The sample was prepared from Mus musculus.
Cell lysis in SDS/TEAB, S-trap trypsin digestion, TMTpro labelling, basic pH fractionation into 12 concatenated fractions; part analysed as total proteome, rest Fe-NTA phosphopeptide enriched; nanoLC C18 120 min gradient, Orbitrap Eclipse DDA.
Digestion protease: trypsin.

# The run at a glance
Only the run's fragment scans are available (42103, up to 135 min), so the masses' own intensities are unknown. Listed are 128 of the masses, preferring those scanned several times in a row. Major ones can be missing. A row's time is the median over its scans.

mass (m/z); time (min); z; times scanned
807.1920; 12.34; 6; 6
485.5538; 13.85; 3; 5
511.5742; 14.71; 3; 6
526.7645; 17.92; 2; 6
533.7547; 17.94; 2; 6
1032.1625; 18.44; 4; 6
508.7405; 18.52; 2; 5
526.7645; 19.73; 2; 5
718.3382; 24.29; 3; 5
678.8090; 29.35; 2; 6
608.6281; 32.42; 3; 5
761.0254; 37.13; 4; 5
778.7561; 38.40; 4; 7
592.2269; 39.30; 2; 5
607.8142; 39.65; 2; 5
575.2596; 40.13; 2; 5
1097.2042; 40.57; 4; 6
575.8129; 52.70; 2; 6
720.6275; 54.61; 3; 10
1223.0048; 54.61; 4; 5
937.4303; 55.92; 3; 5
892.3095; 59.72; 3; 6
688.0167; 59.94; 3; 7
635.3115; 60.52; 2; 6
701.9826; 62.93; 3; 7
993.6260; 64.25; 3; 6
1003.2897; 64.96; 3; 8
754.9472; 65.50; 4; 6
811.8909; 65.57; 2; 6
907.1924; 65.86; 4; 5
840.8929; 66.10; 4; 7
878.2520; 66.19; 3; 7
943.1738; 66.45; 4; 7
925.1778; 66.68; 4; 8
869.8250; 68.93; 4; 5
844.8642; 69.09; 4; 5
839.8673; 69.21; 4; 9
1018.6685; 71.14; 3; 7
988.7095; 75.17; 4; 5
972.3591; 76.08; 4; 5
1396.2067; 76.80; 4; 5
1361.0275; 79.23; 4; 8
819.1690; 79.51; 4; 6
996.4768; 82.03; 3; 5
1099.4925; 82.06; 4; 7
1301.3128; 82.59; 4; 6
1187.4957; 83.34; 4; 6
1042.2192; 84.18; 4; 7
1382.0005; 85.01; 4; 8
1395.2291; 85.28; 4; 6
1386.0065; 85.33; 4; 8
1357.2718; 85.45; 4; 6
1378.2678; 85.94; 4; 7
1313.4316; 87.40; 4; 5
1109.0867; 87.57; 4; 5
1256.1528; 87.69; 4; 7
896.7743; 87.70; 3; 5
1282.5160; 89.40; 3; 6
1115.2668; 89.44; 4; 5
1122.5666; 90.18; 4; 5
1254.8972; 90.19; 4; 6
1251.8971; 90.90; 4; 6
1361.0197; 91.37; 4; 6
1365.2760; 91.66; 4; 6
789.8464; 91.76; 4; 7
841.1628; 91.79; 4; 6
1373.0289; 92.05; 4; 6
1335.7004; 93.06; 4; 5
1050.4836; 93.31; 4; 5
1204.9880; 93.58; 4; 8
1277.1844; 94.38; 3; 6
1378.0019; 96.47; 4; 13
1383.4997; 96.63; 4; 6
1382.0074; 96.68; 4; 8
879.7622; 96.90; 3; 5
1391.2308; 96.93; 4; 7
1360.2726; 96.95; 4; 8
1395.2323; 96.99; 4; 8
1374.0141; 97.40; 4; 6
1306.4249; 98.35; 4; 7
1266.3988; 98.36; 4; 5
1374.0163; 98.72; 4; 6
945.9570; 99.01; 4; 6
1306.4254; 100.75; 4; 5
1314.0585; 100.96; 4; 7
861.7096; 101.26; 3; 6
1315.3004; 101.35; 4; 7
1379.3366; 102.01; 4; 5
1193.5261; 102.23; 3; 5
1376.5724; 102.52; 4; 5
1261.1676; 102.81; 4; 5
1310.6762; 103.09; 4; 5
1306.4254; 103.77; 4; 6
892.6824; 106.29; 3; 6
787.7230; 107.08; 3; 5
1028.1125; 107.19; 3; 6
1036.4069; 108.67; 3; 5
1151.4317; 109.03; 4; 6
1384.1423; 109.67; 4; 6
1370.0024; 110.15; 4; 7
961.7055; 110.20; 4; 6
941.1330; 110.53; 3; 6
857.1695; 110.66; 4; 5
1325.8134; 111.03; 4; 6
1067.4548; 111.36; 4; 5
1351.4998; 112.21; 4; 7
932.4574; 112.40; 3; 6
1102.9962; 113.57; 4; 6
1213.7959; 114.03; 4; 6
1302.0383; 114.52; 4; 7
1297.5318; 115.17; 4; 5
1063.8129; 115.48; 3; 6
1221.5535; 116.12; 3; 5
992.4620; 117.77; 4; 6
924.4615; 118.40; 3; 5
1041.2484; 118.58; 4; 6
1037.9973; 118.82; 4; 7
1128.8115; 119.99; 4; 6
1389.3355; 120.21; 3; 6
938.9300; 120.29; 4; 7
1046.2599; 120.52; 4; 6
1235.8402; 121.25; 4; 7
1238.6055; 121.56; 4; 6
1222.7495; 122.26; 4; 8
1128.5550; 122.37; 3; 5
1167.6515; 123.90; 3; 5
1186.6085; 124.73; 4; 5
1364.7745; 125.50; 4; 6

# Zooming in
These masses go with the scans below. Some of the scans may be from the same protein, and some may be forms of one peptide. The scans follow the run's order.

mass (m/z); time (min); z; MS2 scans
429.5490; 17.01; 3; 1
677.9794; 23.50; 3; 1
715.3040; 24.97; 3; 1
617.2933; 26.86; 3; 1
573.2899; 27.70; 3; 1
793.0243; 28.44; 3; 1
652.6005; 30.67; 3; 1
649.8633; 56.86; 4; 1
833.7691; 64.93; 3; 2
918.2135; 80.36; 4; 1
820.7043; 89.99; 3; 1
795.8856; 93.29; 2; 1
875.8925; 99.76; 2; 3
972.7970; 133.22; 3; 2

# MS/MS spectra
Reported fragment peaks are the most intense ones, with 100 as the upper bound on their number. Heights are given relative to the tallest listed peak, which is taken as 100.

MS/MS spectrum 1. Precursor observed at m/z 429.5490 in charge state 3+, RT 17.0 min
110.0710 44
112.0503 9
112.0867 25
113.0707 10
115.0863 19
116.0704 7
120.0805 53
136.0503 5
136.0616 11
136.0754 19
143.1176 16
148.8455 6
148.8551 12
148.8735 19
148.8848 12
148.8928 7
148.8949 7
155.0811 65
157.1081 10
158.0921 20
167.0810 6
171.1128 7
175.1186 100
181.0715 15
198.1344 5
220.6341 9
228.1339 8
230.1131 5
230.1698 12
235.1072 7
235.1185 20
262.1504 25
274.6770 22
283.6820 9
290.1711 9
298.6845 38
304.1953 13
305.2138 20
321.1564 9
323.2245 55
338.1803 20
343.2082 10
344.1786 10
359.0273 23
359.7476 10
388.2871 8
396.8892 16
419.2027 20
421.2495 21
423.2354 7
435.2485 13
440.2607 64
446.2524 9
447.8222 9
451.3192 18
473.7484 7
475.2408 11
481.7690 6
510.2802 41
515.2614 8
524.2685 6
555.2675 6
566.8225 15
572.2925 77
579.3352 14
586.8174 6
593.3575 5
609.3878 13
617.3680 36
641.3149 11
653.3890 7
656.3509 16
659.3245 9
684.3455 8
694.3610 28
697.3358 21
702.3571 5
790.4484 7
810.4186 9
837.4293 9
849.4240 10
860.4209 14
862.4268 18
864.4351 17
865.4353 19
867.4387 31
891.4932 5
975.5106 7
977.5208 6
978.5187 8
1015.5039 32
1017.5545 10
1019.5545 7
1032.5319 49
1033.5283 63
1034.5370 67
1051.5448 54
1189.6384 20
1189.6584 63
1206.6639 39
Marked peaks: 175.1186: y1 | 572.2925: y4 | 110.0710: imm(H) | 617.3680: b3-98 | 112.0867: imm(R-17) | 697.3358: b3-18 | 338.1803: y2 | 305.2138: cleaved tag | 158.0921: y1-17 | 136.0754: imm(Y) | 396.8892: prec-98^3+ | 641.3149: y5-18 | 475.2408: y3 | 157.1081: y1-18 | 659.3245: y5 | 321.1564: y2-17 | 555.2675: y4-17
Candidates, best first: {"[TMTpro]-S[Phospho]RSPHYR": "50%", "[TMTpro]-SRS[Phospho]PHYR": "45%"}
Too few site-determining ions to place the modification firmly.

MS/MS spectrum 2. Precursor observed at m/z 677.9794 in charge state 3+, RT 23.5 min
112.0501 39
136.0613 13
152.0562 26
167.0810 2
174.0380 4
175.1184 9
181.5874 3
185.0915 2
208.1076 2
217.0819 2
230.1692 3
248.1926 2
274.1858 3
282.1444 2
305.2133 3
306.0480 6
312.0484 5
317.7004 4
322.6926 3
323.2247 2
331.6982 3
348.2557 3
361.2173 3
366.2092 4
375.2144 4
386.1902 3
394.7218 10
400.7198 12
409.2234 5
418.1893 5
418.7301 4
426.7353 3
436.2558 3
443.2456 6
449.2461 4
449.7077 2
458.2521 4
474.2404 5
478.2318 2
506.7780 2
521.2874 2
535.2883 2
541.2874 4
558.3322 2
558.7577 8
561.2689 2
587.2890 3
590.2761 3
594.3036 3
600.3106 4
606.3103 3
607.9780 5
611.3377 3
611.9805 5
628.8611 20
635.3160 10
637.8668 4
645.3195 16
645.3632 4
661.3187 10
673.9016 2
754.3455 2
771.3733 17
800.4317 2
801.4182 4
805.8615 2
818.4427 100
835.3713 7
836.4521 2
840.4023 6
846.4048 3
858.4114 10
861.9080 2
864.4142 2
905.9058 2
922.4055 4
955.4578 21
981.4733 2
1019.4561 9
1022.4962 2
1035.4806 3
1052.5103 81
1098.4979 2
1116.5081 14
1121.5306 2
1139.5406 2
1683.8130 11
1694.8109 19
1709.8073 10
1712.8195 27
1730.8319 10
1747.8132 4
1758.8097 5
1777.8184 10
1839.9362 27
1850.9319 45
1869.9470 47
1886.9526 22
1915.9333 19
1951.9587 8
Marked peaks: 818.4427: b5-98 | 1052.5103: y10-64 | 955.4578: y9-64 | 771.3733: y7-64 | 645.3195: prec-98^3+ | 1116.5081: y10 | 175.1184: y1 | 1019.4561: y9 | 558.7577: y10^2+ | 835.3713: y7 | 418.1893: y7^2+ | 922.4055: y8 | 645.3632: b3-17 | 458.2521: b6-98^2+ | 366.2092: b4-18^2+ | 375.2144: b4^2+ | 590.2761: b8-18^2+ | 322.6926: b3-18^2+ | 587.2890: y5-64 | 386.1902: y7-64^2+ | 331.6982: b3^2+ | 305.2133: cleaved tag | 449.7077: b5-18^2+ | 558.3322: b2-17 | 506.7780: b7-98^2+ | 1098.4979: y10-18 | 282.1444: int(PPS)
Candidates, best first: {"[TMTpro]-RNSSS[Phospho]PPSPSSM[Oxidation]NQR": "80%", "[TMTpro]-RNSS[Phospho]SPPSPSSM[Oxidation]NQR": "20%"}
Too few site-determining ions to place the modification firmly.

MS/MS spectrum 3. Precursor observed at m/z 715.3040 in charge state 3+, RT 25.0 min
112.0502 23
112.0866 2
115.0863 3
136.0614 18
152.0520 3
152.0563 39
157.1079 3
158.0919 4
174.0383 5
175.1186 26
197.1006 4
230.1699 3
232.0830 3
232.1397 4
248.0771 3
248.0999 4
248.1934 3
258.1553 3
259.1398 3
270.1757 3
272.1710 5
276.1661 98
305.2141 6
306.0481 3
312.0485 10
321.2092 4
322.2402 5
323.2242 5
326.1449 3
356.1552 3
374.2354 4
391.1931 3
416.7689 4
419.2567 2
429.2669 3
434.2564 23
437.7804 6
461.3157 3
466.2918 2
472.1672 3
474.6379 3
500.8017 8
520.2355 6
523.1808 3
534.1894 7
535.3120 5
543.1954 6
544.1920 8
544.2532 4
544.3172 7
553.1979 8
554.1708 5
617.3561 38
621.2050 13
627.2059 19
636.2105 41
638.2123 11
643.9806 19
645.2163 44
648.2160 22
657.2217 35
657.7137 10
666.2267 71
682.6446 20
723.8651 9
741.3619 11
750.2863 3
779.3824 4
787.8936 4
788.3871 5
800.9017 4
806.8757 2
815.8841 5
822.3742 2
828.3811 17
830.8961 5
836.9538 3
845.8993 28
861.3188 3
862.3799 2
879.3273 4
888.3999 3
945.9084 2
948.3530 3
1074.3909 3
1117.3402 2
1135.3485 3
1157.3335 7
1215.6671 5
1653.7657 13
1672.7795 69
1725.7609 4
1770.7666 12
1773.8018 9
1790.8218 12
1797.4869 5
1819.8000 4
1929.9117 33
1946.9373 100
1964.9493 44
Marked peaks: 276.1661: y2 | 175.1186: y1 | 682.6446: prec-98^3+ | 1770.7666: b13-98 | 500.8017: b7-98^2+ | 520.2355: y4 | 437.7804: b5^2+ | 305.2141: cleaved tag | 879.3273: y7 | 158.0919: y1-17 | 948.3530: y8-98 | 429.2669: b5-17^2+ | 258.1553: y2-18 | 157.1079: y1-18 | 861.3188: y7-18 | 750.2863: y6 | 391.1931: y3 | 259.1398: y2-17 | 461.3157: b1 | 112.0866: imm(R-17) | 466.2918: b6^2+
Candidates, best first: {"[TMTpro]-RASVRGS[Phospho]S[Phospho]EDDEDTR": "99%"}

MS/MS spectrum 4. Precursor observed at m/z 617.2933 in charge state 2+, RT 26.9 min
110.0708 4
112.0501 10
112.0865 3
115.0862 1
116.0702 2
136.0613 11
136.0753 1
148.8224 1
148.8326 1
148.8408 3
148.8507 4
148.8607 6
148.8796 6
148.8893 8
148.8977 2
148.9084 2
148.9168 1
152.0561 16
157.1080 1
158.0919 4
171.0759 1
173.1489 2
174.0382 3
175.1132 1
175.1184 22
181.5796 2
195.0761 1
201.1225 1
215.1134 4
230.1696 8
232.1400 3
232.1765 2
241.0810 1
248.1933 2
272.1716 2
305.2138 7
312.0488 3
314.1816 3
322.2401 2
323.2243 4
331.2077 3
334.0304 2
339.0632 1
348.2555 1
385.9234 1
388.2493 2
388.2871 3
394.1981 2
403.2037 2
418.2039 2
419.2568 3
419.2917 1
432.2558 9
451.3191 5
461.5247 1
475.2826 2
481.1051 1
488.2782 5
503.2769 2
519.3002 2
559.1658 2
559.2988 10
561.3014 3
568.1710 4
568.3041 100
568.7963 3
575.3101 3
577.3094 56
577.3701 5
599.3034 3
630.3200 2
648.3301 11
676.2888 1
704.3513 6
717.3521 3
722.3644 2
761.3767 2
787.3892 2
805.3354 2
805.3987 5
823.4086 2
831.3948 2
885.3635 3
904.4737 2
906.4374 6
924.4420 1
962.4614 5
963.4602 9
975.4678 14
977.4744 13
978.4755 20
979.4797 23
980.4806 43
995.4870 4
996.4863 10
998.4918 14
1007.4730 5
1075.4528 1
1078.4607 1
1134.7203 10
Marked peaks: 568.3041: prec-98^2+ | 175.1184: y1 | 648.3301: y6 | 432.2558: y4 | 305.2138: cleaved tag | 704.3513: b4-98 | 488.2782: b2-98 | 805.3987: b5-98 | 158.0919: y1-17 | 215.1134: y2-17 | 232.1400: y2 | 112.0865: imm(R-17) | 885.3635: b5-18 | 331.2077: y3 | 717.3521: y7-98 | 575.3101: b3-98 | 419.2568: b1 | 314.1816: y3-17 | 561.3014: y5 | 904.4737: b6-98 | 630.3200: y6-18 | 157.1080: y1-18
Candidates, best first: {"[TMTpro]-NS[Phospho]SETVGR": "98%"}

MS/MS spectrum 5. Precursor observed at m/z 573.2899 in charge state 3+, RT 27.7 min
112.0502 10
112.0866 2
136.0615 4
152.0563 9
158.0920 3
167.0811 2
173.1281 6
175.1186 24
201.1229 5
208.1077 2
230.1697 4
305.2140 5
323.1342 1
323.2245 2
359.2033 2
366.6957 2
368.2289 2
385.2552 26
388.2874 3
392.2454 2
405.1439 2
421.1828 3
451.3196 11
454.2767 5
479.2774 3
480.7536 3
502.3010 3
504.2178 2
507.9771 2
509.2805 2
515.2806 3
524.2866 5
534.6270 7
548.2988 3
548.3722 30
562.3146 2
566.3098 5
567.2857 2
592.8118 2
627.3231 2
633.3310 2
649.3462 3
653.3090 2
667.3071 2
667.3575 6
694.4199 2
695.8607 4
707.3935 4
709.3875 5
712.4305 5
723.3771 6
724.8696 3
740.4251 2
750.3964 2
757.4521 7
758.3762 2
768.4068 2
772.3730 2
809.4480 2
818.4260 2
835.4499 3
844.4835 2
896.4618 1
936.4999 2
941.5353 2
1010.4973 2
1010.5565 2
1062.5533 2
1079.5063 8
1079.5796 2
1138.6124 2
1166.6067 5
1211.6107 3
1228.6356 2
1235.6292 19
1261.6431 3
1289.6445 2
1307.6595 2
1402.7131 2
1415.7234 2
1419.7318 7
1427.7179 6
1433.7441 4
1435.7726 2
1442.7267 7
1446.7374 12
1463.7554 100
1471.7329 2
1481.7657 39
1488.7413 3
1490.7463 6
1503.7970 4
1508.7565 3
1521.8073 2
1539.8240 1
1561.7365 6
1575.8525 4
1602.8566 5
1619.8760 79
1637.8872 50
Marked peaks: 385.2552: y3 | 175.1186: y1 | 1235.6292: b9-98 | 667.3575: b4 | 454.2767: y4-98 | 305.2140: cleaved tag | 566.3098: b3 | 1166.6067: b8 | 479.2774: b2 | 548.2988: b3-18 | 158.0920: y1-17 | 649.3462: b4-18 | 667.3071: b9^2+ | 368.2289: y3-17 | 1228.6356: y11-98 | 768.4068: b5 | 1138.6124: a8 | 112.0866: imm(R-17) | 1010.4973: b7 | 392.2454: b1 | 567.2857: prec-18^3+ | 750.3964: b5-18 | 772.3730: b11^2+ | 896.4618: b6
Candidates, best first: {"[TMTpro]-SSSTTQNRS[Phospho]PLR": "99%"}

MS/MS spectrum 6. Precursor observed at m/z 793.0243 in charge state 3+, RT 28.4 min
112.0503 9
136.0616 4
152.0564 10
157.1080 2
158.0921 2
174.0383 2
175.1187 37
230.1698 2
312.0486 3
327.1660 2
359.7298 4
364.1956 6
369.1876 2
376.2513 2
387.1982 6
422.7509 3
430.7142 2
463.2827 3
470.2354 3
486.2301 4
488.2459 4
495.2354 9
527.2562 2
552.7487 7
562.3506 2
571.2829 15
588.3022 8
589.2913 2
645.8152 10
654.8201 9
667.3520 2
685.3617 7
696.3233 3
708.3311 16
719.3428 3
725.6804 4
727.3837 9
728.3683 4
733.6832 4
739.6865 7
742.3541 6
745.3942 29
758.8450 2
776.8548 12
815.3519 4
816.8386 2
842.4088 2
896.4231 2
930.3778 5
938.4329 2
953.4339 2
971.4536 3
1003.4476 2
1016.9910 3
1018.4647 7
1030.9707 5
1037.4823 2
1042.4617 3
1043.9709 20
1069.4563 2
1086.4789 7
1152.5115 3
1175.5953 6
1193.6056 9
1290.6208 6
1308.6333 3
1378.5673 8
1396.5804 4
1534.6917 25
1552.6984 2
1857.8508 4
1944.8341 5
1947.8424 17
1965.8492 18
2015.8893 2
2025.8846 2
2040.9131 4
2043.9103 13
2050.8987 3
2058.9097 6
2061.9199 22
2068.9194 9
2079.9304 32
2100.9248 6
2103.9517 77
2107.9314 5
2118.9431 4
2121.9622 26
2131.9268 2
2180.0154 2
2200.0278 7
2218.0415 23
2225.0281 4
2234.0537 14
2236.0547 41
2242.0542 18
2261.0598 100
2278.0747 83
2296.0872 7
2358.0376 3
Marked peaks: 175.1187: y1 | 745.3942: y6 | 1534.6917: b12-98 | 645.8152: b10-98^2+ | 727.3837: y6-18 | 495.2354: y8^2+ | 588.3022: b9-98^2+ | 552.7487: y9^2+ | 1086.4789: y9-18 | 1290.6208: b10-98 | 1175.5953: b9-98 | 364.1956: y6-18^2+ | 387.1982: y3 | 359.7298: b4^2+ | 488.2459: y4 | 486.2301: y8-18^2+ | 728.3683: y6-17 | 422.7509: b6-98^2+ | 470.2354: y4-18 | 971.4536: y8-18 | 463.2827: b2 | 376.2513: b1 | 158.0921: y1-17 | 896.4231: b14-98^2+ | 816.8386: b12^2+ | 430.7142: y7^2+ | 157.1080: y1-18 | 562.3506: b3 | 842.4088: y7-18 | 369.1876: y3-18
Candidates, best first: {"[TMTpro]-ASVRGS[Phospho]SEDDEDTRTPDR": "85%", "[TMTpro]-ASVRGSS[Phospho]EDDEDTRTPDR": "10%"}
Too few site-determining ions to place the modification firmly.

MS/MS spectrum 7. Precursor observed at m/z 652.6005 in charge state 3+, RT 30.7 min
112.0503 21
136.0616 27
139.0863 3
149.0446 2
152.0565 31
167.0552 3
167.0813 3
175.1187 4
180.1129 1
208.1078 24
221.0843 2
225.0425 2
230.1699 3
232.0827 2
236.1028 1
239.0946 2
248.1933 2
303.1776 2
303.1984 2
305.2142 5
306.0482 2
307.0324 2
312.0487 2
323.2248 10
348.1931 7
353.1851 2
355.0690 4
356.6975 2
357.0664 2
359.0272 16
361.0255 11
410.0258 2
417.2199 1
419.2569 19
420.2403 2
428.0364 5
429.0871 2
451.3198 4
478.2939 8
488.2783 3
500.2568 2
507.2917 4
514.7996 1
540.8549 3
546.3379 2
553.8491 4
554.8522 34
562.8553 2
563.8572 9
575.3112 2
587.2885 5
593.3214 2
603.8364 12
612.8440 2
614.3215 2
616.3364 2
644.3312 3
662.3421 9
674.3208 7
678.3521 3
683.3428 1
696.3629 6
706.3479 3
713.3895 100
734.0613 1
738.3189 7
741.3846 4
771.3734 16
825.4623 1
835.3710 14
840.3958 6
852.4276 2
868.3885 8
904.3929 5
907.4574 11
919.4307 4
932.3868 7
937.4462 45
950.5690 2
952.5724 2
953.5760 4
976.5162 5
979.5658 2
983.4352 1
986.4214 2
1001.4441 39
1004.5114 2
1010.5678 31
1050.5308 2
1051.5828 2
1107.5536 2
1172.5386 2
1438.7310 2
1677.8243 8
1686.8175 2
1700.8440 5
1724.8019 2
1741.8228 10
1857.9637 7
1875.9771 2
Marked peaks: 1001.4441: y9-98 | 419.2569: b1 | 771.3734: y7-64 | 835.3710: y7 | 662.3421: b4-98 | 478.2939: a2 | 738.3189: y6 | 674.3208: y6-64 | 587.2885: y5-64 | 904.3929: y8-98 | 305.2142: cleaved tag | 175.1187: y1 | 488.2783: b2-18 | 593.3214: b3 | 575.3112: b3-18 | 303.1776: y2 | 500.2568: y4-64 | 417.2199: y3
Candidates, best first: {"[TMTpro]-NSSS[Phospho]PPS[Phospho]PSSM[Oxidation]NQR": "95%"}

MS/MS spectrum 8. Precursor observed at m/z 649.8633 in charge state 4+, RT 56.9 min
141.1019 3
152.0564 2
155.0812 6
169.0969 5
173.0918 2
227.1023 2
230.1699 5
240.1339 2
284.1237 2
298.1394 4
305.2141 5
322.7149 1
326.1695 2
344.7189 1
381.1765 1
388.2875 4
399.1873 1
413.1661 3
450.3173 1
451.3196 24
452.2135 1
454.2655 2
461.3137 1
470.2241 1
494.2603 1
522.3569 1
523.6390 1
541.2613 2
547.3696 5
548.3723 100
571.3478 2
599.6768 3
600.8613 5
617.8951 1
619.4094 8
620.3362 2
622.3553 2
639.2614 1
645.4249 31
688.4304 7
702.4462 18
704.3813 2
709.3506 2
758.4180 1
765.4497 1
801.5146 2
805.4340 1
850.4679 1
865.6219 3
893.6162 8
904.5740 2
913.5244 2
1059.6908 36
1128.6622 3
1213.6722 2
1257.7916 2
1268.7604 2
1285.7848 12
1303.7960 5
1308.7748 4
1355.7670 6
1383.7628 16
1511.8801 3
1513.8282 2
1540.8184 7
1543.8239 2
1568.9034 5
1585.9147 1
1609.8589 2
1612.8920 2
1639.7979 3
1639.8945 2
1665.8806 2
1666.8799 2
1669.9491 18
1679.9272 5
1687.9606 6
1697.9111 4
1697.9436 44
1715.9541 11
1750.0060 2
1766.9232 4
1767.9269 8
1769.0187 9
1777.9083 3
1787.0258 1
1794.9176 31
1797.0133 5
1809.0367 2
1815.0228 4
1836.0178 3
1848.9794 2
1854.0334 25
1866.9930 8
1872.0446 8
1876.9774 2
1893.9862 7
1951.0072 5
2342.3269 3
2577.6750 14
Marked peaks: 548.3723: y2 | 1697.9436: b10-98 | 1059.6908: b4-98 | 645.4249: y3 | 1854.0334: b12-98 | 451.3196: y1 | 702.4462: y4 | 1383.7628: b6 | 1285.7848: b6-98 | 893.6162: b2 | 1355.7670: a6 | 155.0812: int(GP) | 1797.0133: b11-98 | 305.2141: cleaved tag | 1568.9034: b9-98 | 1777.9083: b10-18 | 413.1661: int(EPEG) | 865.6219: a2 | 1511.8801: b8-98 | 1609.8589: b8 | 284.1237: int(PEG) | 227.1023: int(PE) | 1666.8799: b9 | 1213.6722: y9 | 801.5146: y5 | 1876.9774: b11-18 | 913.5244: y6-17 | 805.4340: b8^2+ | 461.3137: b1 | 639.2614: int(PEPEGE)
Candidates, best first: {"[TMTpro]-RK[TMTpro]PS[Phospho]PEPEGEVGPPK[TMTpro]": "99%"}

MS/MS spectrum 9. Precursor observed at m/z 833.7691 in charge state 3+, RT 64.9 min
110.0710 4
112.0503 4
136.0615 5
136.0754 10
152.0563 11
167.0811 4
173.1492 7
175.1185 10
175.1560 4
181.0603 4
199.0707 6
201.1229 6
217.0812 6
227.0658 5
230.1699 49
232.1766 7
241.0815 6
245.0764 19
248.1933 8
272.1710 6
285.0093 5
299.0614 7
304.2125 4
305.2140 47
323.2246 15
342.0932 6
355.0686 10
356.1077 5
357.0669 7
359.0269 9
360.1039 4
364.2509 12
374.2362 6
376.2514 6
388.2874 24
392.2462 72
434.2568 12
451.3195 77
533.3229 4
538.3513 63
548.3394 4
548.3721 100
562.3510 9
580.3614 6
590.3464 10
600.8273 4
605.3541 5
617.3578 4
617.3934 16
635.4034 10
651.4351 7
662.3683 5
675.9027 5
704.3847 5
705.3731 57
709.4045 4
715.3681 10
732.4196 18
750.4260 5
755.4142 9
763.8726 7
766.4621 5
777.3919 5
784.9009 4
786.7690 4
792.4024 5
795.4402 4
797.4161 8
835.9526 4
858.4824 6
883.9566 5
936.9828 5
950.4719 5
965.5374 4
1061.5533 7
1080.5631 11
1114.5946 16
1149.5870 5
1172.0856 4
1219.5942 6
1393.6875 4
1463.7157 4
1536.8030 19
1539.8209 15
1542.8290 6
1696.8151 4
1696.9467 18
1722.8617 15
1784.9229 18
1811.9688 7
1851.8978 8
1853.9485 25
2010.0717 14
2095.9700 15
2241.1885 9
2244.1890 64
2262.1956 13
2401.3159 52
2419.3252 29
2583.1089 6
Marked peaks: 548.3721: y2 | 451.3195: y1 | 392.2462: b1 | 705.3731: b4 | 305.2140: cleaved tag | 1853.9485: b12-98 | 1696.9467: y10-98 | 732.4196: y4-18 | 617.3934: y3-18 | 2010.0717: y13-98 | 364.2509: a1 | 590.3464: b3 | 635.4034: y3 | 562.3510: a3 | 1811.9688: y11-98 | 1219.5942: b9-98 | 750.4260: y4 | 792.4024: b5 | 950.4719: b7 | 675.9027: y6-18^2+ | 883.9566: b11-98^2+
Candidates, best first: {"[TMTpro]-SPTN[Deamidated]STGT[Phospho]WK[TMTpro]DSPK[TMTpro]": "70%", "another sequence or form": "30%"}

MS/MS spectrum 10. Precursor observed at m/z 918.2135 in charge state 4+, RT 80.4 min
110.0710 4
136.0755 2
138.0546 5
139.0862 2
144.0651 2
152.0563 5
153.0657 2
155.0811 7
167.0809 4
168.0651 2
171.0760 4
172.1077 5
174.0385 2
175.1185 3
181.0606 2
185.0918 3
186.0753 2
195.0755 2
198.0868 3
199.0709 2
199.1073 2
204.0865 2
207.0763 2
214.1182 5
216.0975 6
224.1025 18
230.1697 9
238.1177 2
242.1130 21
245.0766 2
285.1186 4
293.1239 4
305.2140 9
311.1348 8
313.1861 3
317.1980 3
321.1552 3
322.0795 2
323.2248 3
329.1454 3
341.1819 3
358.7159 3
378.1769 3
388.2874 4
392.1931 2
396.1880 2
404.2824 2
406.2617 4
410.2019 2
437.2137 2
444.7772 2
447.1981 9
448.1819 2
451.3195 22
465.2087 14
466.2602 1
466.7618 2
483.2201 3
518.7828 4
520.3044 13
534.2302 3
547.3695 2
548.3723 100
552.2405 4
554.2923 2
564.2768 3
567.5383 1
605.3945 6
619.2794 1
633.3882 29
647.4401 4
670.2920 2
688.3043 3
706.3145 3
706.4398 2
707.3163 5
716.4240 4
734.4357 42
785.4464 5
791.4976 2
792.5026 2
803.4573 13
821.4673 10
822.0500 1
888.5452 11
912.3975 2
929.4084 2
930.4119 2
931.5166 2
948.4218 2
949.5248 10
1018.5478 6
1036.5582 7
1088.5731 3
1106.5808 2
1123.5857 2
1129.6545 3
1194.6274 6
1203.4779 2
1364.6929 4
Marked peaks: 548.3723: y2 | 734.4357: b4 | 633.3882: b3 | 451.3195: y1 | 242.1130: int(PGS) | 224.1025: int(PGS-18) | 803.4573: b5-18 | 520.3044: b2 | 888.5452: y6 | 949.5248: b6 | 821.4673: b5 | 305.2140: cleaved tag | 155.0811: int(PG) | 1036.5582: b7 | 216.0975: int(SQ) | 1018.5478: b7-18 | 605.3945: a3 | 1194.6274: b9 | 406.2617: b1 | 647.4401: y3 | 167.0809: int(SP-18) | 1364.6929: b11-18 | 716.4240: b4-18 | 329.1454: int(SPGS) | 198.0868: int(SQ-18) | 1129.6545: y9 | 341.1819: int(PGSV) | 483.2201: int(PGSPGS) | 185.0918: int(SP) | 322.0795: int(PGS[Phospho]) | 931.5166: b6-18 | 444.7772: y6^2+ | 396.1880: int(PGSPG) | 792.5026: y5 13C | 1123.5857: b8 | 791.4976: y5 | 706.4398: a4
Candidates, best first: {"[TMTpro]-TNLTSQSSATSLPGSPGSPGS[Phospho]PGSPGSPGSVPK[TMTpro] at M+1": "20%", "[TMTpro]-TNLTSQSSATSLPGS[Phospho]PGSPGSPGSPGSPGSVPK[TMTpro] at M+1": "20%", "[TMTpro]-TNLTSQSSATSLPGSPGS[Phospho]PGSPGSPGSPGSVPK[TMTpro] at M+1": "20%", "[TMTpro]-TNLTSQSSATSLPGSPGSPGSPGS[Phospho]PGSPGSVPK[TMTpro] at M+1": "15%", "another sequence or form": "25%"}
Too few site-determining ions to place the modification firmly.

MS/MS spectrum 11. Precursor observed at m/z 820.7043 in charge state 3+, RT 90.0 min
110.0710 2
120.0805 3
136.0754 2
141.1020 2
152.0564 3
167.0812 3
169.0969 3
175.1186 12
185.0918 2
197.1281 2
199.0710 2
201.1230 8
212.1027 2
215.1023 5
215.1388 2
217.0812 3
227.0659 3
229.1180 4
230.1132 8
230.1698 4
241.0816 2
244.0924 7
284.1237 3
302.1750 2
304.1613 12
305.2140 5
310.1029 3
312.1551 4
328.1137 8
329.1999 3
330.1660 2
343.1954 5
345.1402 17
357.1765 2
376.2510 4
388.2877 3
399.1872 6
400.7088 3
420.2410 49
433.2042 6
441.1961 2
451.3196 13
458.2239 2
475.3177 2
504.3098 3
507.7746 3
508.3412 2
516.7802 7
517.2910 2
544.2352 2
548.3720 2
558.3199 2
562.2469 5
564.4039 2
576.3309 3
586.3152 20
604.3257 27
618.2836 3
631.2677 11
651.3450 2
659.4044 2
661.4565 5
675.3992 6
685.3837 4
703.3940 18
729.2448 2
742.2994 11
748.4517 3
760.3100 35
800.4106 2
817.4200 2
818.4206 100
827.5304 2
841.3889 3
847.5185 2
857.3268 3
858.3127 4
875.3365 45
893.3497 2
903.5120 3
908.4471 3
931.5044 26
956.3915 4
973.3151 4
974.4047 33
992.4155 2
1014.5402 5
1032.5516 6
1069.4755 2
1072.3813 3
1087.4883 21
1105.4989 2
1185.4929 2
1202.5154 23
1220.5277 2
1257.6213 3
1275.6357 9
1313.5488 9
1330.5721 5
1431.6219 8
Marked peaks: 818.4206: b5 | 420.2410: b1 | 875.3365: y7-98 | 760.3100: y6-98 | 974.4047: y8-98 | 604.3257: b3 | 931.5044: b6 | 1202.5154: y10-98 | 1087.4883: y9-98 | 586.3152: b3-18 | 703.3940: b4 | 345.1402: int(TQD) | 304.1613: y2 | 175.1186: y1 | 631.2677: y5-98 | 1275.6357: b9 | 201.1230: int(DI-28) | 230.1132: int(TQ) | 1431.6219: y12-98 | 244.0924: int(QD) | 1032.5516: b7 | 433.2042: y3 | 675.3992: a4 | 399.1872: int(PSVD) | 305.2140: cleaved tag | 343.1954: int(ITQ) | 1014.5402: b7-18 | 1330.5721: y11-98 | 562.2469: y4 | 215.1023: int(VD) | 973.3151: y7 | 229.1180: int(DI) | 312.1551: int(DIT-18) | 685.3837: b4-18 | 576.3309: a3 | 903.5120: a6 | 1072.3813: y8 | 167.0812: int(PS-18) | 1257.6213: b9-18 | 357.1765: int(QDL) | 330.1660: int(DIT) | 517.2910: b2 | 458.2239: int(DITQ) | 215.1388: int(IT) | 197.1281: int(IT-18) | 729.2448: y5 | 544.2352: y4-18 | 185.0918: int(PS) | 800.4106: b5-18 | 212.1027: int(TQ-18)
Candidates, best first: {"[TMTpro]-DPSVDITQDLVDES[Phospho]EEER": "99%"}

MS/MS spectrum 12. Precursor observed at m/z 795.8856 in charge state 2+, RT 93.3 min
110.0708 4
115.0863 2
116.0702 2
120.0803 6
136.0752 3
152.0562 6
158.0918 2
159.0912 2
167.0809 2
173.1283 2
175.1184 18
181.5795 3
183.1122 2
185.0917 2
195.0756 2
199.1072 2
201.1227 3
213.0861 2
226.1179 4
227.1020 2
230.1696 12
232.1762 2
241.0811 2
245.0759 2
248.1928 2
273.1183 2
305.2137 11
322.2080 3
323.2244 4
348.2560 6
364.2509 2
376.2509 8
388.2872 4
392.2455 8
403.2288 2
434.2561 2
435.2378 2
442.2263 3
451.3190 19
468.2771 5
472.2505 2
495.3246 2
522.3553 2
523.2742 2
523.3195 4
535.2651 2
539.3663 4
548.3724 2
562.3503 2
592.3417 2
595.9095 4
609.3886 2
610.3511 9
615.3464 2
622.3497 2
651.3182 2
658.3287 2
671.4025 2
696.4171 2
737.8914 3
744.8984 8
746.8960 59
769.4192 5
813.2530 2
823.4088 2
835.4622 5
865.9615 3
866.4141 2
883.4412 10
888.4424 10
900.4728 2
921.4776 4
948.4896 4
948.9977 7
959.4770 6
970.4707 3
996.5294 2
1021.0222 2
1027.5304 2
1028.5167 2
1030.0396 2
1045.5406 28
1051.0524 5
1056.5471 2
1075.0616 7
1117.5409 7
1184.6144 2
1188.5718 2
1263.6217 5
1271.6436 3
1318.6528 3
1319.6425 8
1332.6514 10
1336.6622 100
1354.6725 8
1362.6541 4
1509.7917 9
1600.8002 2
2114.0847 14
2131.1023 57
Marked peaks: 746.8960: prec-98^2+ | 175.1184: y1 | 305.2137: cleaved tag | 883.4412: y7-98 | 610.3511: b3 | 376.2509: b1 | 1117.5409: y9-98 | 120.0803: imm(F) | 348.2560: a1 | 835.4622: b5 | 523.3195: b2 | 442.2263: y7-98^2+ | 970.4707: y8-98 | 403.2288: y3 | 159.0912: imm(W) | 158.0918: y1-17 | 658.3287: y5-98 | 273.1183: y2-17 | 495.3246: a2 | 592.3417: b3-18 | 472.2505: y4-98
Candidates, best first: {"[TMTpro]-AFSPQWS[Phospho]LDR": "99%"}

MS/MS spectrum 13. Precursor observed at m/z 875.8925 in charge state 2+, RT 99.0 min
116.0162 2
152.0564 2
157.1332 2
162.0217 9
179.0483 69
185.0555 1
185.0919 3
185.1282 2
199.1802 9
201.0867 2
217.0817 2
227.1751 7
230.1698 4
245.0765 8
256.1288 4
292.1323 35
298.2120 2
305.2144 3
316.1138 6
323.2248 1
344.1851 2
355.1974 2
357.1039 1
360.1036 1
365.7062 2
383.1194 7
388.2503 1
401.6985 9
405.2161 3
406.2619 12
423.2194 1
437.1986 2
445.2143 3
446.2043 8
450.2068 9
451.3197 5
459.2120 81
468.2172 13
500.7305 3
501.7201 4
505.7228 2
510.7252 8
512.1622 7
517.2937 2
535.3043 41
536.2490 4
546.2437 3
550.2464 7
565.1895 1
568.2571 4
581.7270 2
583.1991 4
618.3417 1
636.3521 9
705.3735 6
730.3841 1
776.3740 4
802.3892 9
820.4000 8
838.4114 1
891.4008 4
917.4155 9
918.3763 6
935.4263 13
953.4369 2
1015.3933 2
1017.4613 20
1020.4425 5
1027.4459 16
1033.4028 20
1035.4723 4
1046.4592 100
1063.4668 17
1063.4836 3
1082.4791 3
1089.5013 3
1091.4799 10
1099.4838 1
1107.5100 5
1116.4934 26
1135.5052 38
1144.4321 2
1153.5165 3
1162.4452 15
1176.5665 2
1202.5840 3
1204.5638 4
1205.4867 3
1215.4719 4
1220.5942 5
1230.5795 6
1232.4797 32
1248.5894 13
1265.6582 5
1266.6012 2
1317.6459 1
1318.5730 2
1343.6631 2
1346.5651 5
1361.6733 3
Marked peaks: 179.0483: y1 | 535.3043: b2 | 1135.5052: b8-98 | 292.1323: y2 | 1033.4028: b6 | 1017.4613: y9-98 | 1162.4452: b7 | 935.4263: b6-98 | 1248.5894: b9-98 | 406.2619: b1 | 636.3521: b3 | 820.4000: b5-98 | 705.3735: b4-98 | 918.3763: b5 | 316.1138: int(DEA) | 1346.5651: b9 | 1215.4719: b8-18 | 405.2161: y3 | 305.2144: cleaved tag | 1361.6733: b10-98 | 517.2937: b2-18 | 1015.3933: b6-18 | 1144.4321: b7-18 | 298.2120: int(ALL) | 1318.5730: a9 | 618.3417: b3-18 | 360.1036: int(DDE)
Candidates, best first: {"[TMTpro]-TETS[Phospho]DDEALLLC[Carbamidomethyl]": "99%"}

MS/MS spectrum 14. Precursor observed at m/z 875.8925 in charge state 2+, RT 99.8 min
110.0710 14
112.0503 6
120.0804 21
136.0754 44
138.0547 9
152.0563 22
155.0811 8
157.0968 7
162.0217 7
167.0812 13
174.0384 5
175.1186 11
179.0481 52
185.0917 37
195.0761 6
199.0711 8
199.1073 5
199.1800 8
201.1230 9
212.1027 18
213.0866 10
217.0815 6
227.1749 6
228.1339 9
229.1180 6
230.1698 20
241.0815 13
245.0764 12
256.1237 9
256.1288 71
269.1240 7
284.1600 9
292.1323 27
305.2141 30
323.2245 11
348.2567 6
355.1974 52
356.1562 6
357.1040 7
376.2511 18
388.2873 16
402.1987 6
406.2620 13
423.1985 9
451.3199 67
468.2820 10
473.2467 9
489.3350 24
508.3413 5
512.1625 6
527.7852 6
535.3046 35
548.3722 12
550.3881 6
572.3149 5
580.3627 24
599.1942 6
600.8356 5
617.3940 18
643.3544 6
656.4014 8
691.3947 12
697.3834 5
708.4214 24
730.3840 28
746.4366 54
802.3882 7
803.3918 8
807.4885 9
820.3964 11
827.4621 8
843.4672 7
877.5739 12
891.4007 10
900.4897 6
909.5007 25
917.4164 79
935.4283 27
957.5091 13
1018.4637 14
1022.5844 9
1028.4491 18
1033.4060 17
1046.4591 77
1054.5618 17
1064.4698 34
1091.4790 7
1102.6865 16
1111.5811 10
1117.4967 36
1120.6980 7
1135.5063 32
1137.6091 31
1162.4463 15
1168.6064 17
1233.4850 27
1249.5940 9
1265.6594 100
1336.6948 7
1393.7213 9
The same precursor as scan 13. The peaks in common include scan 13's b1, b2, b6, b7, y1 and y2.
Marked peaks: 179.0481: y1 | 535.3046: b2 | 1064.4698: b7-98 | 1135.5063: b8-98 | 305.2141: cleaved tag | 292.1323: y2 | 935.4283: b6-98 | 1233.4850: b8 | 1033.4060: b6 | 1162.4463: b7 | 406.2620: b1 | 820.3964: b5-98
Candidates, best first: {"[TMTpro]-TETS[Phospho]DDEALLLC[Carbamidomethyl]": "75%", "[TMTpro]-TET[Phospho]SDDEALLLC[Carbamidomethyl]": "25%"}
Too few site-determining ions to place the modification firmly.

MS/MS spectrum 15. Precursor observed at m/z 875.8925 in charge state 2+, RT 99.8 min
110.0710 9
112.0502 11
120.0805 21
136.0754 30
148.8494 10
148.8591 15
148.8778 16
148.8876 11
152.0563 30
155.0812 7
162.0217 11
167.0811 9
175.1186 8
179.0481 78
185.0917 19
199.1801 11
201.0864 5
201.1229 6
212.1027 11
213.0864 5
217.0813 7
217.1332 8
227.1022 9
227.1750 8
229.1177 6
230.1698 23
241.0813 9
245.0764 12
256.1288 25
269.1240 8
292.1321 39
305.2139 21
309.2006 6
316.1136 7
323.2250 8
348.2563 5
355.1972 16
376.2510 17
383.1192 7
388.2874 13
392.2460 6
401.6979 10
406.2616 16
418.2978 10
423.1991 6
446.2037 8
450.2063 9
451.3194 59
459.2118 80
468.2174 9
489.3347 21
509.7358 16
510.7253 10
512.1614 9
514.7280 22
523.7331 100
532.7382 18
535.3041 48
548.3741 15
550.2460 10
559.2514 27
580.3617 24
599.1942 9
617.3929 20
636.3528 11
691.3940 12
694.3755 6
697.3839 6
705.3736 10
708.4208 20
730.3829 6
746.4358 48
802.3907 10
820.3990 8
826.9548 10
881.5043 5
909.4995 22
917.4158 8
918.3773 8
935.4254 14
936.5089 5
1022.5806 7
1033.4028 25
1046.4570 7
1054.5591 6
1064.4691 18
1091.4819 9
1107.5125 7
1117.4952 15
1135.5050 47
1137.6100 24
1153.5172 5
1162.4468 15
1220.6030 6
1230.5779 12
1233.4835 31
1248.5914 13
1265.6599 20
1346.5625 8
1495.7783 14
The same precursor as scan 13. Recurring here: that scan's b2, b3, b5, b6, b7, b9, y1 and y2.
Marked peaks: 179.0481: y1 | 535.3041: b2 | 1135.5050: b8-98 | 292.1321: y2 | 1233.4835: b8 | 1033.4028: b6 | 305.2139: cleaved tag | 1064.4691: b7-98 | 406.2616: b1 | 1162.4468: b7 | 935.4254: b6-98 | 1248.5914: b9-98 | 636.3528: b3 | 705.3736: b4-98 | 1346.5625: b9 | 918.3773: b5 | 820.3990: b5-98 | 316.1136: int(DEA)
Candidates, best first: {"[TMTpro]-TETS[Phospho]DDEALLLC[Carbamidomethyl]": "98%"}

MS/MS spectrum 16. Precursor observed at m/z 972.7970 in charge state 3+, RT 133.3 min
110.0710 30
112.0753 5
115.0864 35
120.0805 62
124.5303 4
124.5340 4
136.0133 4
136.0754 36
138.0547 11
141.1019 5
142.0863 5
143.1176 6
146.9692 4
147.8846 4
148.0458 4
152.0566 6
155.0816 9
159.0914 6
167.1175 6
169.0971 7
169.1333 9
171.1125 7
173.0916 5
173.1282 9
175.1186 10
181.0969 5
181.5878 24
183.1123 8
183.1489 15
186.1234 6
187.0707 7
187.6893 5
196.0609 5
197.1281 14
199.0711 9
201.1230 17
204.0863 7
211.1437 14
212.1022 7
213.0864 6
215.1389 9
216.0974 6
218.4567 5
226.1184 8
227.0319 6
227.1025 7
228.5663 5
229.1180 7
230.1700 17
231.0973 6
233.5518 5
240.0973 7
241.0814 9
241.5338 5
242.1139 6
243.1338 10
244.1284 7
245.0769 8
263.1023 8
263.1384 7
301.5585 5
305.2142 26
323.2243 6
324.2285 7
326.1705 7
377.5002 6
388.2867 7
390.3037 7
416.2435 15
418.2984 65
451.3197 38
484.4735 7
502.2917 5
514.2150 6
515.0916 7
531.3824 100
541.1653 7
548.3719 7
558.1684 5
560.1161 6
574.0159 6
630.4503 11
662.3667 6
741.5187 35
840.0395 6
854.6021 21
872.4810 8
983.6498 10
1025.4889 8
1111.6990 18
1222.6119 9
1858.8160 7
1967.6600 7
Marked peaks: none
Candidates, best first: not identified

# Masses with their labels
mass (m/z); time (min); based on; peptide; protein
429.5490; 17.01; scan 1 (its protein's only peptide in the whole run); [TMTpro]-S[Phospho]RSPHYR (site uncertain); Clasrp (rests on one peptide)
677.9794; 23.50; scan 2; [TMTpro]-RNSSS[Phospho]PPSPSSM[Oxidation]NQR (site uncertain); Irf2bp2
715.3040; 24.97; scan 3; [TMTpro]-RASVRGS[Phospho]S[Phospho]EDDEDTR; Lemd2
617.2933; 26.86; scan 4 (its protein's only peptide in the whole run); [TMTpro]-NS[Phospho]SETVGR; Ccdc71 (rests on one peptide)
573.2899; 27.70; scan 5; [TMTpro]-SSSTTQNRS[Phospho]PLR; Lrp12
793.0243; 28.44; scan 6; [TMTpro]-ASVRGS[Phospho]SEDDEDTRTPDR (site uncertain); Lemd2
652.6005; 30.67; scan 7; [TMTpro]-NSSS[Phospho]PPS[Phospho]PSSM[Oxidation]NQR; Irf2bp2
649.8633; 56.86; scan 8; [TMTpro]-RK[TMTpro]PS[Phospho]PEPEGEVGPPK[TMTpro]; Irf2bp2
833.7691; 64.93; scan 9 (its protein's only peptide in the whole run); [TMTpro]-SPTN[Deamidated]STGT[Phospho]WK[TMTpro]DSPK[TMTpro] (uncertain); Avpr1a, if the peptide is right (rests on one peptide)
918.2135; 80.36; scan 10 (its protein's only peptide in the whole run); [TMTpro]-TNLTSQSSATSLPGSPGSPGS[Phospho]PGSPGSPGSVPK[TMTpro] at M+1 (only a guess); Ppp4r3a, if the peptide is right (rests on one peptide)
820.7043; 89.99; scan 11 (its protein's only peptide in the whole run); [TMTpro]-DPSVDITQDLVDES[Phospho]EEER; Ppp4r3a (rests on one peptide)
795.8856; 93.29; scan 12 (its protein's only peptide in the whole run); [TMTpro]-AFSPQWS[Phospho]LDR; Adcy4 (rests on one peptide)
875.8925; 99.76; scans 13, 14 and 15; [TMTpro]-TETS[Phospho]DDEALLLC[Carbamidomethyl]; Lrp12
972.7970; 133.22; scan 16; not assigned; -

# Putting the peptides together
- Scans 2, 7 and 8: 3 peptides of Interferon regulatory factor 2-binding protein 2 (Irf2bp2, E9Q1P8). These scans cover residues 340-354 and 436-450 of its 570 residues.
- Scans 3 and 6: 2 peptides of LEM domain-containing protein 2 (Lemd2, Q6DVA0). These scans cover residues 143-161 of its 511 residues.
- Scans 5, 13, 14 and 15: 2 peptides of Low-density lipoprotein receptor-related protein 12 (Lrp12, Q8BUJ9). These scans cover residues 746-757 and 847-858 of its 858 residues.